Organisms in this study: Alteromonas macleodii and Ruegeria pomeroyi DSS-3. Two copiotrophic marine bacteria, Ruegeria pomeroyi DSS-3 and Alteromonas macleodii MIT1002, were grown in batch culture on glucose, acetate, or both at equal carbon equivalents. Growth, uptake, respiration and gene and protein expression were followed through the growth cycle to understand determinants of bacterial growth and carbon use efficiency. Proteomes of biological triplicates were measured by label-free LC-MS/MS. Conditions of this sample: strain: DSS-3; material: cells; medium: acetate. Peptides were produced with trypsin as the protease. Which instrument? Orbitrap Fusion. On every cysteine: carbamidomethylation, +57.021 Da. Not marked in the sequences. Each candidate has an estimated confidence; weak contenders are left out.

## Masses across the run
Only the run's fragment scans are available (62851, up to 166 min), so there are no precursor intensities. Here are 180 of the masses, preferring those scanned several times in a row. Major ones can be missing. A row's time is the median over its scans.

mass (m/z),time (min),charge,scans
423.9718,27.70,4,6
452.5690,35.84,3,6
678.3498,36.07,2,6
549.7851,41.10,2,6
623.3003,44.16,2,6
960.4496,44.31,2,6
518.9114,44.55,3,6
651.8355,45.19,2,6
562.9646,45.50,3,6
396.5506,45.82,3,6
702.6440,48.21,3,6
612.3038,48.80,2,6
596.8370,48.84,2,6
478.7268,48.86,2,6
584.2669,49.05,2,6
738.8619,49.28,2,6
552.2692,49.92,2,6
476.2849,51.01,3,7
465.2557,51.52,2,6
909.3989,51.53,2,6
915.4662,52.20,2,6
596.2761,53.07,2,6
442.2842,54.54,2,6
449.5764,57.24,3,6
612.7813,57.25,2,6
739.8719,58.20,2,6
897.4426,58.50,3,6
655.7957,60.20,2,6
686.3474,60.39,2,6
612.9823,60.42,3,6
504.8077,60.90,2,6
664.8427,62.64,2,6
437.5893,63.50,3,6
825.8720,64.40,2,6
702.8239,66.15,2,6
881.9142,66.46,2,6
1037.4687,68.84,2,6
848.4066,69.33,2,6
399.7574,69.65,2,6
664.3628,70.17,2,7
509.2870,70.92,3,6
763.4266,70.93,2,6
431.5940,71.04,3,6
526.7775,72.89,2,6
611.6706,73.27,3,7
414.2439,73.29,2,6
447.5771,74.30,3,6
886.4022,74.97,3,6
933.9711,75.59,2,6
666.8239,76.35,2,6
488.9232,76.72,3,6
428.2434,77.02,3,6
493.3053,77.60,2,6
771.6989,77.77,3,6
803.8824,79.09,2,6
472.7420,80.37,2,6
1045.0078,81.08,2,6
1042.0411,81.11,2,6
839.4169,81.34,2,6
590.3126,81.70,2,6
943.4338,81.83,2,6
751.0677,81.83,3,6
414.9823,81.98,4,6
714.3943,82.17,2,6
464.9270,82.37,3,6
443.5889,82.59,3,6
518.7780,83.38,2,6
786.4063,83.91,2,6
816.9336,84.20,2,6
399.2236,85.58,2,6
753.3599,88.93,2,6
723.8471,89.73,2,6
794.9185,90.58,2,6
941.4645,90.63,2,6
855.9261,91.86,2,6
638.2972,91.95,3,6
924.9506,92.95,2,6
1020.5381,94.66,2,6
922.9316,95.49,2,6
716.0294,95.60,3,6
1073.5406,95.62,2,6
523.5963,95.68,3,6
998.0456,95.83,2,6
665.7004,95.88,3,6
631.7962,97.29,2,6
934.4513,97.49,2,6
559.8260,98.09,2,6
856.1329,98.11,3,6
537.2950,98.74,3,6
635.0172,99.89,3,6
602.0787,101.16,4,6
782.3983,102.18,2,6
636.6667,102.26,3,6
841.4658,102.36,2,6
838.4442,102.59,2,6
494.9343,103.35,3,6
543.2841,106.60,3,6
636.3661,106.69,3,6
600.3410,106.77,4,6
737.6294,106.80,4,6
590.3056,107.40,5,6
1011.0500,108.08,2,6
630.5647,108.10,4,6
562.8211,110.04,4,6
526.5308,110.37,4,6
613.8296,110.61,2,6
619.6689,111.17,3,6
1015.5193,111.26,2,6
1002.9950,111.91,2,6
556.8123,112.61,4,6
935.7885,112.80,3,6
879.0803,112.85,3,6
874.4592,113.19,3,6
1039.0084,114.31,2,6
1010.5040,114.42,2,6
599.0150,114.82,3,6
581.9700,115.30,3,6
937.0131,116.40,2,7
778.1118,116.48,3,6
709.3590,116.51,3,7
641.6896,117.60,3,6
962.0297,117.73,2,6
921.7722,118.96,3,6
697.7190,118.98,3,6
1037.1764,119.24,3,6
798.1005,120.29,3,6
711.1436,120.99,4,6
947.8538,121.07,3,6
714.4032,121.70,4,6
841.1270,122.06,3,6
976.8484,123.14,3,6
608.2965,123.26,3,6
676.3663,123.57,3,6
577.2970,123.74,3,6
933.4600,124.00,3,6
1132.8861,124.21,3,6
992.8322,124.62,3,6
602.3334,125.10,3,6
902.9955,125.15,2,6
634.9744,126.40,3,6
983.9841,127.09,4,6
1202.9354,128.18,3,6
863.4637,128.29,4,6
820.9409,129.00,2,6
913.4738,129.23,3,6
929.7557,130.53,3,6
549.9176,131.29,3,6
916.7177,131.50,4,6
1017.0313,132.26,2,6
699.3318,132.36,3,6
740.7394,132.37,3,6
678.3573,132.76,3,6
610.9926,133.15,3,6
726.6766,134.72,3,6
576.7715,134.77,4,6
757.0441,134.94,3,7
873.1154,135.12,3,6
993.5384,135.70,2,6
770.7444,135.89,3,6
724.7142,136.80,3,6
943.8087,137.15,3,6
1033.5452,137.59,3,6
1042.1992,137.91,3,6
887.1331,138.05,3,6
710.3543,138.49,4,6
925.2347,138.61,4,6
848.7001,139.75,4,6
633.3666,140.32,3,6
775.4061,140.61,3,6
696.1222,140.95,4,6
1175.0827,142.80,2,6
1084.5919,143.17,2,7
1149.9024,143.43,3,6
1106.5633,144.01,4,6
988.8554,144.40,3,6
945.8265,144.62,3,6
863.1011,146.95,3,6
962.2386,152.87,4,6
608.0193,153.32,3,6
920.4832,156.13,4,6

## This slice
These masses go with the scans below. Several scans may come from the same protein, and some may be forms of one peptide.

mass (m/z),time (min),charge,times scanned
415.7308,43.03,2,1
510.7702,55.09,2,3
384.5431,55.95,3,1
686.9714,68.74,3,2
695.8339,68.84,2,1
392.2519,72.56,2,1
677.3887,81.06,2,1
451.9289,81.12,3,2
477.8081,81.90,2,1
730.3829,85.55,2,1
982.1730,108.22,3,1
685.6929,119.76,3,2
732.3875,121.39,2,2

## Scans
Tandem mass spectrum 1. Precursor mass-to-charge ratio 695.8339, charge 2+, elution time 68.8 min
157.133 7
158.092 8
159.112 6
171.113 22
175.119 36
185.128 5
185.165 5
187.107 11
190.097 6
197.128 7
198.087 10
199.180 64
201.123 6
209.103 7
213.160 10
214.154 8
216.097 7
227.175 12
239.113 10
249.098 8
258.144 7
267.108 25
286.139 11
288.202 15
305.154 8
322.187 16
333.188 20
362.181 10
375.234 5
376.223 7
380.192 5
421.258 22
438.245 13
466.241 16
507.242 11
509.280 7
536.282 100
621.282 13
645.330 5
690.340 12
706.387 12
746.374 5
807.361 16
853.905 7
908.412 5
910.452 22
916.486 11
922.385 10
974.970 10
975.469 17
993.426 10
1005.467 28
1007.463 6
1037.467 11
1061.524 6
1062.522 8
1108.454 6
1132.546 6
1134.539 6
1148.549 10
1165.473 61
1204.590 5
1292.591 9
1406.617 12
Putative IDs: no confident match
Seems to contain ions of: LIGDADWNSDSAK/2 at m/z 696.32, with b2 227.18, y5 507.24, y6 621.28, y7 807.36, y8 922.39, y9 993.43, y10 1108.45, y11 1165.47

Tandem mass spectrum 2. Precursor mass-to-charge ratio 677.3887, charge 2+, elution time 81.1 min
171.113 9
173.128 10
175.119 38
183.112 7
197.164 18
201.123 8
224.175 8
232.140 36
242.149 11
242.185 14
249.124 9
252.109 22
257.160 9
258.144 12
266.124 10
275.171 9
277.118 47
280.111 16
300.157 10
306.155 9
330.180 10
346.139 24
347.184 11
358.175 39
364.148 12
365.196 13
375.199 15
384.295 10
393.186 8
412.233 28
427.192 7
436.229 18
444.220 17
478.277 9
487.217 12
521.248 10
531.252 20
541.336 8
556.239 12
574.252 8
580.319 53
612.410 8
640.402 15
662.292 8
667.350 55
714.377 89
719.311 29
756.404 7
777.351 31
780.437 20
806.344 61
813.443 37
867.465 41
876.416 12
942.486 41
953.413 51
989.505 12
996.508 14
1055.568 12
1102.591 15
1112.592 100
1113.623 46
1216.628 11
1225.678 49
Putative IDs: {"KLGLEVPLEAER": "99%"}
From: Oxidoreductase, FAD-binding protein (SPO3666, Q5LM97)
Peak identities: {"175.12": "y1", "375.20": "y3", "714.38": "y6", "813.44": "y7", "942.49": "y8", "1055.57": "y9", "1112.59": "y10", "1225.68": "y11", "242.19": "b2", "541.34": "b5", "640.40": "b6", "358.18": "y3-NH3", "487.22": "y4-NH3", "224.18": "b2-H2O", "612.41": "a6", "300.16": "GLE internal"}
Probable co-eluting peptide: HNLLVPEDFGGR/2 at m/z 677.35, with y2 232.14, b2 252.11, b3 365.20, y4 436.23, b4 478.28, y7 777.35, y8 876.42, y9 989.51, y10 1102.59, y11 1216.63

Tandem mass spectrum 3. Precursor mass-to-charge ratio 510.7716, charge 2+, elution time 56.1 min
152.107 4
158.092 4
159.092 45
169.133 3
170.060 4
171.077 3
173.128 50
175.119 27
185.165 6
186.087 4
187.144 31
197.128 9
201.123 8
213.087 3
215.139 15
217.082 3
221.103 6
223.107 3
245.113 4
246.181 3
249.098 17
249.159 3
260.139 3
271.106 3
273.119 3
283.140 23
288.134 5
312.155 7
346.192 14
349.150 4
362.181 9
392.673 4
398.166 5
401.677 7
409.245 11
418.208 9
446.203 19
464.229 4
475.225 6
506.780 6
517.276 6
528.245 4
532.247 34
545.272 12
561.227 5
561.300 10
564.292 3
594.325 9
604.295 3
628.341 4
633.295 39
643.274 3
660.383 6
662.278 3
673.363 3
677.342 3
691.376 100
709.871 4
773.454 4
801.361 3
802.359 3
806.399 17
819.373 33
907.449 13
Putative IDs: {"ITDPGQYVK": "99%"}
From: Oxidoreductase, FAD-binding protein (SPO3666, Q5LM97)
Peak identities: {"246.18": "y2", "409.25": "y3", "594.33": "y5", "691.38": "y6", "346.19": "y6^2", "806.40": "y7", "907.45": "y8", "215.14": "b2", "197.13": "b2-H2O", "312.16": "b3-H2O", "187.14": "a2", "283.14": "PGQ internal", "349.15": "GQY internal", "398.17": "DPGQ internal", "446.20": "PGQY internal"}
Probable co-eluting peptide: SIWTGGQDR/2 at m/z 510.25, with y1 175.12, b2 201.12, y4 475.23, y5 532.25, b5 545.27, y6 633.30, y7 819.37

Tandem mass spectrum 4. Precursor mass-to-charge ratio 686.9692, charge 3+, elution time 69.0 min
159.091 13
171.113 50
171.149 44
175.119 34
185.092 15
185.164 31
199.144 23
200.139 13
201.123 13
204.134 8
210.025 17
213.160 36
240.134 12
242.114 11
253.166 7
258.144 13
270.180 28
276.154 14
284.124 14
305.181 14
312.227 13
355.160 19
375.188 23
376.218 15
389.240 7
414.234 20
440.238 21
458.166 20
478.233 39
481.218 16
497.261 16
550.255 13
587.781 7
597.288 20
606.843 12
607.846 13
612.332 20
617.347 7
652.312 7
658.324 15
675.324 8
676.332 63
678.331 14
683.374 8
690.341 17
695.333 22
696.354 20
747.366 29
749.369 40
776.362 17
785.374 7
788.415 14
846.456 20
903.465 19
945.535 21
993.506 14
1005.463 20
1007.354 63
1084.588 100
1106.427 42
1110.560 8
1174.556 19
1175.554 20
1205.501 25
Putative IDs: unknown

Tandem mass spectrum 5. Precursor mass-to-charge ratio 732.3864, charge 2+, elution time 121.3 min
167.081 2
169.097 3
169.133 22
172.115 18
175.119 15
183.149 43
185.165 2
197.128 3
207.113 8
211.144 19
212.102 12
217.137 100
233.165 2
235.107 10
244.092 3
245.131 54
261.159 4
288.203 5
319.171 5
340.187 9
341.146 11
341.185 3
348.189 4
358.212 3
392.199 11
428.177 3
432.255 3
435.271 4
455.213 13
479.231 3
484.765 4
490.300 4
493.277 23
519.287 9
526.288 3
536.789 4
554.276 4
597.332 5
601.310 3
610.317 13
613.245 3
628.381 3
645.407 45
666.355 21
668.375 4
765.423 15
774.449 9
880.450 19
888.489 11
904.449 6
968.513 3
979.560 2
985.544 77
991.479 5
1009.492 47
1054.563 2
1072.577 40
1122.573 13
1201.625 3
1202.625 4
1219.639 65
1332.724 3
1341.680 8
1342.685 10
Putative IDs: {"MLFSPNEPLFLR": "99%"}
From: Oxidoreductase, FAD-binding protein (SPO3666, Q5LM97)
Peak identities: {"175.12": "y1", "288.20": "y2", "435.27": "y3", "645.41": "y5", "774.45": "y6", "888.49": "y7", "985.54": "y8", "493.28": "y8^2", "1072.58": "y9", "536.79": "y9^2", "1219.64": "y10", "1332.72": "y11", "245.13": "b2", "392.20": "b3", "479.23": "b4", "628.38": "y5-NH3", "968.51": "y8-NH3", "484.77": "y8-NH3^2", "1054.56": "y9-H2O", "1201.63": "y10-H2O", "1202.63": "y10-NH3", "217.14": "a2", "183.15": "PL-CO internal", "207.11": "FS-CO internal", "211.14": "PL internal", "212.10": "PN internal", "233.17": "LF-CO internal", "235.11": "FS internal", "244.09": "NE internal", "261.16": "LF internal", "340.19": "EPL internal", "341.15": "PNE internal", "348.19": "LFS internal", "358.21": "PLF internal", "428.18": "SPNE internal"}

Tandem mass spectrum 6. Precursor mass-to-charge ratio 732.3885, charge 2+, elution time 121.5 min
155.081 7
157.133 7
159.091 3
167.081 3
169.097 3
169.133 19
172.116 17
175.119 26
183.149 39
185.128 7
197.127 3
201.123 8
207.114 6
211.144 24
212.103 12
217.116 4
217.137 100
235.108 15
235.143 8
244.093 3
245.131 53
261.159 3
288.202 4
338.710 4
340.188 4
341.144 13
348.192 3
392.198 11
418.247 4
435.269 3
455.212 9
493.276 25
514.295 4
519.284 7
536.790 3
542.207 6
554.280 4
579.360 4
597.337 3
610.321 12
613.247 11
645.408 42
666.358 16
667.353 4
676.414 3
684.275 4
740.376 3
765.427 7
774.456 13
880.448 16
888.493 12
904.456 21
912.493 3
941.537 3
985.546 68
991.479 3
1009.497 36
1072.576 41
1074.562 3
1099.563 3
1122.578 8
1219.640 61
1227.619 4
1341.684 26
Same precursor as scan 5 and at about the same time. The peaks in common include that scan's y5, y6, y7, y8, y8^2, y9, y9^2 and y10.
Putative IDs: {"MLFSPNEPLFLR": "99%"}
From: Oxidoreductase, FAD-binding protein (SPO3666, Q5LM97)
Peak identities: {"175.12": "y1", "288.20": "y2", "435.27": "y3", "645.41": "y5", "774.46": "y6", "888.49": "y7", "985.55": "y8", "493.28": "y8^2", "1072.58": "y9", "536.79": "y9^2", "1219.64": "y10", "610.32": "y10^2", "245.13": "b2", "392.20": "b3", "418.25": "y3-NH3", "217.14": "a2", "183.15": "PL-CO internal", "207.11": "FS-CO internal", "211.14": "PL internal", "212.10": "PN internal", "235.11": "FS internal", "244.09": "NE internal", "261.16": "LF internal", "340.19": "EPL internal", "341.14": "PNE internal", "348.19": "LFS internal"}

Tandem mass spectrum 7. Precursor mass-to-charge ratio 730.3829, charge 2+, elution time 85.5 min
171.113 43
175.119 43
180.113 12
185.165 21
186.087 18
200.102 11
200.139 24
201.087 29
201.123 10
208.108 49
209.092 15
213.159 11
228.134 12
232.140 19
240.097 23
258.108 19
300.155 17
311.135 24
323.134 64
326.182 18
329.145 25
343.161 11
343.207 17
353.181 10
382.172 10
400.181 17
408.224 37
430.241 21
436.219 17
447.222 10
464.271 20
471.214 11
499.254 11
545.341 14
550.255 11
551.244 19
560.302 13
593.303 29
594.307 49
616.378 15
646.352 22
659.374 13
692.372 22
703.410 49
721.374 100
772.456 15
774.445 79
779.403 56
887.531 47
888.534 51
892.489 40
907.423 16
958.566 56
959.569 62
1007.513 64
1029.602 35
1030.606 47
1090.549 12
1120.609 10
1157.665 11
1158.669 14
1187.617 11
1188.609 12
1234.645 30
Putative IDs: {"QPNIDLSVYSPAR": "99%"}
From: Oxidoreductase, FAD-binding protein (SPO3666, Q5LM97)
Peak identities: {"175.12": "y1", "343.21": "y3", "430.24": "y4", "593.30": "y5", "692.37": "y6", "779.40": "y7", "892.49": "y8", "1007.51": "y9", "1120.61": "y10", "1234.65": "y11", "326.18": "y3-NH3", "208.11": "b2-H2O", "209.09": "b2-NH3", "323.13": "b3-NH3", "436.22": "b4-NH3", "550.26": "b5-H2O", "551.24": "b5-NH3", "721.37": "p-H2O^2", "343.16": "NID internal", "447.22": "VYSP internal"}
Probable co-eluting peptide: VAEQAALASASLIGR/2 at m/z 728.91, with b2 171.11, y2 232.14, b3 300.16, b5 499.25, y5 545.34, y6 616.38, y7 703.41, y8 774.45, y9 887.53, y10 958.57, y11 1029.60, y12 1157.67

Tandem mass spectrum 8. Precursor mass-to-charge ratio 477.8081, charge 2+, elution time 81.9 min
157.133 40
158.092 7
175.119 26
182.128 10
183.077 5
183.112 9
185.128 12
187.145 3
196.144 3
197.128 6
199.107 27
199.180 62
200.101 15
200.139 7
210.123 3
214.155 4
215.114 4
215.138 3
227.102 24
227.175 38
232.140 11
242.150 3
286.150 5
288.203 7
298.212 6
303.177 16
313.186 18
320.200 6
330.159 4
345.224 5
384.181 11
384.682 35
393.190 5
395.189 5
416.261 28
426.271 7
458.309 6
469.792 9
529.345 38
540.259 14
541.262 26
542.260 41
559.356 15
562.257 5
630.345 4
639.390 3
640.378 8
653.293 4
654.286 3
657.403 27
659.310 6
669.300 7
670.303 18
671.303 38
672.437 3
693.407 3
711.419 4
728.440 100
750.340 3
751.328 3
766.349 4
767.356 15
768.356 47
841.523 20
Putative IDs: {"ILAQLIAGR": "99%"}
From: Oxidoreductase, FAD-binding protein (SPO3666, Q5LM97)
Peak identities: {"175.12": "y1", "232.14": "y2", "303.18": "y3", "416.26": "y4", "529.35": "y5", "657.40": "y6", "728.44": "y7", "841.52": "y8", "227.18": "b2", "298.21": "b3", "426.27": "b4", "158.09": "y1-NH3", "215.11": "y2-NH3", "286.15": "y3-NH3", "640.38": "y6-NH3", "711.42": "y7-NH3", "199.18": "a2", "157.13": "LA-CO internal", "185.13": "LA internal", "200.10": "AQ internal", "214.16": "QL-CO internal", "242.15": "QL internal", "313.19": "LAQ internal"}
Probable co-eluting peptide: QVGLTLIGR/2 at m/z 478.80, with y3 345.22, y4 458.31, y5 559.36, y6 672.44

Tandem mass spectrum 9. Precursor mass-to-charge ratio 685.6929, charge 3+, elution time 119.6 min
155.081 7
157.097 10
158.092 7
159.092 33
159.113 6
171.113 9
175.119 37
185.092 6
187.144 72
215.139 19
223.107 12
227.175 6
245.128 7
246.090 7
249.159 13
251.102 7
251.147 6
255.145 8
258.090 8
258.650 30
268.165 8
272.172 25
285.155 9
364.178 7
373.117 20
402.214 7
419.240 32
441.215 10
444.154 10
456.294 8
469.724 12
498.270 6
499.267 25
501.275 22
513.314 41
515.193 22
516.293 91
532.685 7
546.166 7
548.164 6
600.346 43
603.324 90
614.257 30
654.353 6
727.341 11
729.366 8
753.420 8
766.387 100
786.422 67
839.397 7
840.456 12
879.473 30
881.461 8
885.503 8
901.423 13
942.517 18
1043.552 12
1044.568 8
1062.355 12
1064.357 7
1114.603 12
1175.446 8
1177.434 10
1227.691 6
Putative IDs: {"TIPCDAAVIATGVWSGPLAR": "99%"}
From: Oxidoreductase, FAD-binding protein (SPO3666, Q5LM97)
Peak identities: {"175.12": "y1", "456.29": "y4", "513.31": "y5", "600.35": "y6", "786.42": "y7", "885.50": "y8", "942.52": "y9", "1043.55": "y10", "1114.60": "y11", "1227.69": "y12", "215.14": "b2", "158.09": "y1-NH3", "187.14": "a2", "268.17": "GPL internal", "373.12": "PCD internal", "444.15": "PCDA internal", "515.19": "PCDAA internal", "614.26": "PCDAAV internal", "159.09": "Imm-W"}

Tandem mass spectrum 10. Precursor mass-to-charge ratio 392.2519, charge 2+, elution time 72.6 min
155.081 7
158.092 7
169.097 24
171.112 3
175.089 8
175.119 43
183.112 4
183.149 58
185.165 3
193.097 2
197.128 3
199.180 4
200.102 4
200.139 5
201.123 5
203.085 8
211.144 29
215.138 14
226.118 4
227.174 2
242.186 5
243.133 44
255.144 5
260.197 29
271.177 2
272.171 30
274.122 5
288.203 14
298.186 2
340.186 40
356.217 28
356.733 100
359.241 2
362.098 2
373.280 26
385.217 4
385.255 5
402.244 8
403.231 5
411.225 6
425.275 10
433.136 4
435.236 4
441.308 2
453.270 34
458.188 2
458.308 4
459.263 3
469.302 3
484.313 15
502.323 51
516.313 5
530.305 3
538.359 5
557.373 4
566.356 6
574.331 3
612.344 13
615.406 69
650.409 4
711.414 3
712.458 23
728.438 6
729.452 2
Putative IDs: {"APIELLK": "99%"}
From: Oxidoreductase, FAD-binding protein (SPO3666, Q5LM97)
Peak identities: {"260.20": "y2", "373.28": "y3", "502.32": "y4", "615.41": "y5", "712.46": "y6", "356.73": "y6^2", "169.10": "b2", "411.23": "b4", "242.19": "y2-H2O", "484.31": "y4-H2O", "340.19": "PIE internal", "356.22": "IEL internal", "453.27": "PIEL internal", "469.30": "IELL internal", "566.36": "PIELL internal"}

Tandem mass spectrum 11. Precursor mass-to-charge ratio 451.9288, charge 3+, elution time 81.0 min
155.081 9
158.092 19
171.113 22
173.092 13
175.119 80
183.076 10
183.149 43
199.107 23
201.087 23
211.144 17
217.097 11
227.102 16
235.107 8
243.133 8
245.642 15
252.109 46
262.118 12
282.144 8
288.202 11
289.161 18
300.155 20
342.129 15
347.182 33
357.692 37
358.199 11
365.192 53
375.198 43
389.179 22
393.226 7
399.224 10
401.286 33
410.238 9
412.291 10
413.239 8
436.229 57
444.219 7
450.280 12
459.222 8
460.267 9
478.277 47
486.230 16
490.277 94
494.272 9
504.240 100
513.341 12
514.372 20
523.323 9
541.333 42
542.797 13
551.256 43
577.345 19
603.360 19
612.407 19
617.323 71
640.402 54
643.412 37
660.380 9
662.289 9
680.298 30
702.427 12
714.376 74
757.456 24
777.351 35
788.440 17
The same neutral mass as scan 2, in a different charge state and at about the same time. The peaks in common include that scan's b5, b6, y1, y3 and y6.
Putative IDs: {"KLGLEVPLEAER": "99%"}
From: Oxidoreductase, FAD-binding protein (SPO3666, Q5LM97)
Peak identities: {"175.12": "y1", "375.20": "y3", "504.24": "y4", "617.32": "y5", "714.38": "y6", "357.69": "y6^2", "412.29": "b4", "541.33": "b5", "640.40": "b6", "158.09": "y1-NH3", "486.23": "y4-H2O", "523.32": "b5-H2O", "513.34": "a5", "612.41": "a6", "399.22": "GLEV internal"}
Probable co-eluting peptide: EAVLPFAR/2 at m/z 451.76, with b2 201.09, b3 300.16, y3 393.23, b4 413.24, y4 490.28, y5 603.36, y6 702.43

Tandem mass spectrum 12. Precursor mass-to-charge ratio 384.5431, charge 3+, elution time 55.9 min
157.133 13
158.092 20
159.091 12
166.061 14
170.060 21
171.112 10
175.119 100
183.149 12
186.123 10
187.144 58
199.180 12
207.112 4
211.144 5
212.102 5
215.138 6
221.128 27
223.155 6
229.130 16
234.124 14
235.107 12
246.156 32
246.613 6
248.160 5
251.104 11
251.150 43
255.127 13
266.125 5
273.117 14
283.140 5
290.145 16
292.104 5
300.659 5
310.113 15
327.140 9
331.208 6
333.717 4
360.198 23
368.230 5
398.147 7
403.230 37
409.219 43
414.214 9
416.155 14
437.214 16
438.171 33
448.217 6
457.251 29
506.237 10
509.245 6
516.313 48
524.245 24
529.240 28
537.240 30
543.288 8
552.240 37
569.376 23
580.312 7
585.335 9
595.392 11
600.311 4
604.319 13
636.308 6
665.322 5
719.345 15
Putative IDs: {"DGHQVVLIDR": "99%"}
From: Oxidoreductase, FAD-binding protein (SPO3666, Q5LM97)
Peak identities: {"175.12": "y1", "290.15": "y2", "403.23": "y3", "516.31": "y4", "310.11": "b3", "438.17": "b4", "537.24": "b5", "636.31": "b6", "158.09": "y1-NH3", "273.12": "y2-NH3", "292.10": "b3-H2O", "509.25": "a5"}
Probable co-eluting peptide: IHYDVDYAR/3 at m/z 384.52, with y2 246.16, b2 251.15, y3 409.22, b3 414.21, y4 524.25, b4 529.24

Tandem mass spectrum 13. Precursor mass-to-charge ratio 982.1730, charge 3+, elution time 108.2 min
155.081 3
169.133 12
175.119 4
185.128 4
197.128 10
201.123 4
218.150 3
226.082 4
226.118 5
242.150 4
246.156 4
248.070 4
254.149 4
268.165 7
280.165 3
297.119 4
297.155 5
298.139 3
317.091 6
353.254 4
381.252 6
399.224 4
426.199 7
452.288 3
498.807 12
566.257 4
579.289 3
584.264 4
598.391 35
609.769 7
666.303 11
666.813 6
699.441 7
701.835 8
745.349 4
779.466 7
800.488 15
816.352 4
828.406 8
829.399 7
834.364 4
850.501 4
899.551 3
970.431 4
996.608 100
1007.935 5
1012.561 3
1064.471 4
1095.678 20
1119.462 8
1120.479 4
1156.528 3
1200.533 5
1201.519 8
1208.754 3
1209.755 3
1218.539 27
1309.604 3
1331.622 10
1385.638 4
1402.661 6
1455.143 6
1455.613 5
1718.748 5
Putative IDs: {"AGPAEGTSYGNGGVLASCSIVPVTTPGLIAK": "99%"}
From: Oxidoreductase, FAD-binding protein (SPO3666, Q5LM97)
Peak identities: {"218.15": "y2", "598.39": "y6", "699.44": "y7", "800.49": "y8", "899.55": "y9", "996.61": "y10", "498.81": "y10^2", "1095.68": "y11", "1208.75": "y12", "226.12": "b3", "297.16": "b4", "426.20": "b5", "584.26": "b7", "834.36": "b9", "1119.46": "b13", "1218.54": "b14", "1331.62": "b15", "1402.66": "b16", "201.12": "y2-NH3", "566.26": "b7-H2O", "816.35": "b9-H2O", "1200.53": "b14-H2O", "1201.52": "b14-NH3", "1385.64": "b16-NH3", "1718.75": "b19-H2O", "155.08": "GP internal", "169.13": "VP-CO internal", "185.13": "LA internal", "197.13": "VP internal", "248.07": "SC internal", "268.17": "PGL internal", "298.14": "PAE internal", "381.25": "PGLI internal", "399.22": "PVTT internal", "452.29": "PGLIA internal", "1209.76": "y12+i"}

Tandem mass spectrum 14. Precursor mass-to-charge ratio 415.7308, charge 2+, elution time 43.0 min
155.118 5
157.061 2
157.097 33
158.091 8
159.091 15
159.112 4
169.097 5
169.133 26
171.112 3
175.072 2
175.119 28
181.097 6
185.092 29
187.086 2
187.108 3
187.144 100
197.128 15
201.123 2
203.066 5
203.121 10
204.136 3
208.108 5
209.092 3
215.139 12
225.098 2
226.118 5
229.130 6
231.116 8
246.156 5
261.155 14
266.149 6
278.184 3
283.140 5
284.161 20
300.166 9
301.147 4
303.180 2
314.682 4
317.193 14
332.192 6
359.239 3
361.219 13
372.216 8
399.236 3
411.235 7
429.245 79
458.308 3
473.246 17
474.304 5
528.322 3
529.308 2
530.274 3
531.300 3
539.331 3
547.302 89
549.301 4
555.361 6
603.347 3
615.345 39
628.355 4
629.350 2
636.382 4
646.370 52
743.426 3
Putative IDs: {"SPVMVAAR": "99%"}
From: Oxidoreductase, FAD-binding protein (SPO3666, Q5LM97)
Peak identities: {"175.12": "y1", "246.16": "y2", "317.19": "y3", "547.30": "y5", "646.37": "y6", "743.43": "y7", "372.22": "y7^2", "185.09": "b2", "284.16": "b3", "158.09": "y1-NH3", "229.13": "y2-NH3", "300.17": "y3-NH3", "399.24": "y4-NH3", "530.27": "y5-NH3", "266.15": "b3-H2O", "157.10": "a2"}
Probable co-eluting peptide: TISVPAGGK/2 at m/z 415.24, with y2 204.14, b2 215.14, y3 261.16, y4 332.19, y5 429.25, y7 615.35

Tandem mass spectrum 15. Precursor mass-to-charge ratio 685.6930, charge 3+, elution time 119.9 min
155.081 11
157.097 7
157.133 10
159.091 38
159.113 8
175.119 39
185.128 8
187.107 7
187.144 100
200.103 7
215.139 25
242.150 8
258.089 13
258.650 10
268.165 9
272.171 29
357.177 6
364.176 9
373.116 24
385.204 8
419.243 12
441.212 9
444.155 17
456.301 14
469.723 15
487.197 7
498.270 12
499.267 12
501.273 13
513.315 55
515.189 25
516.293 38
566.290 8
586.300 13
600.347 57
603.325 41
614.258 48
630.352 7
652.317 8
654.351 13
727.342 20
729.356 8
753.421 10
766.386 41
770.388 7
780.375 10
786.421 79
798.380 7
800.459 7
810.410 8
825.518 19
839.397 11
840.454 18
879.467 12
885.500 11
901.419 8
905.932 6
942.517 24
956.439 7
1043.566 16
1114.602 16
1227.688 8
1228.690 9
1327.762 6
The same precursor as scan 9 and at about the same time. Recurring here: scan 9's y5, y6, y7, y8, y9, y10, y11 and y12.
Putative IDs: {"TIPCDAAVIATGVWSGPLAR": "99%"}
From: Oxidoreductase, FAD-binding protein (SPO3666, Q5LM97)
Peak identities: {"175.12": "y1", "513.32": "y5", "600.35": "y6", "786.42": "y7", "885.50": "y8", "942.52": "y9", "1043.57": "y10", "1114.60": "y11", "1227.69": "y12", "215.14": "b2", "385.20": "y7-NH3^2", "187.14": "a2", "155.08": "GP internal", "157.10": "GV internal", "157.13": "IA-CO internal", "185.13": "IA internal", "242.15": "AAV internal", "258.09": "PC internal", "268.17": "GPL internal", "357.18": "DAAV internal", "373.12": "PCD internal", "444.16": "PCDA internal", "515.19": "PCDAA internal", "614.26": "PCDAAV internal", "159.09": "Imm-W", "1228.69": "y12+i"}

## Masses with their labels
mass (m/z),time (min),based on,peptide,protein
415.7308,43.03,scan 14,SPVMVAAR,"Oxidoreductase, FAD-binding protein (Q5LM97)"
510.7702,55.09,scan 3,ITDPGQYVK,"Oxidoreductase, FAD-binding protein (Q5LM97)"
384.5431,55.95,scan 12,DGHQVVLIDR,"Oxidoreductase, FAD-binding protein (Q5LM97)"
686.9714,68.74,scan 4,no label,-
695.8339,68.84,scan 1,no label,-
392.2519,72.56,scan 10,APIELLK,"Oxidoreductase, FAD-binding protein (Q5LM97)"
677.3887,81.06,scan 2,KLGLEVPLEAER,"Oxidoreductase, FAD-binding protein (Q5LM97)"
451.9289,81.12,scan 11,KLGLEVPLEAER,"Oxidoreductase, FAD-binding protein (Q5LM97)"
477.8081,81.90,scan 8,ILAQLIAGR,"Oxidoreductase, FAD-binding protein (Q5LM97)"
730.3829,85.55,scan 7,QPNIDLSVYSPAR,"Oxidoreductase, FAD-binding protein (Q5LM97)"
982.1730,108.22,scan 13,AGPAEGTSYGNGGVLASCSIVPVTTPGLIAK,"Oxidoreductase, FAD-binding protein (Q5LM97)"
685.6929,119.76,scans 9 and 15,TIPCDAAVIATGVWSGPLAR,"Oxidoreductase, FAD-binding protein (Q5LM97)"
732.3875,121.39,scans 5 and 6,MLFSPNEPLFLR,"Oxidoreductase, FAD-binding protein (Q5LM97)"

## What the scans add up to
- Scans 2, 3, 5, 6, 7, 8, 9, 10, 11, 12, 13, 14 and 15: 10 peptides of Oxidoreductase, FAD-binding protein (SPO3666, Q5LM97). These scans cover residues 27-67, 71-82, 199-207, 244-275, 290-297, 326-332 and 393-414 of its 421 residues.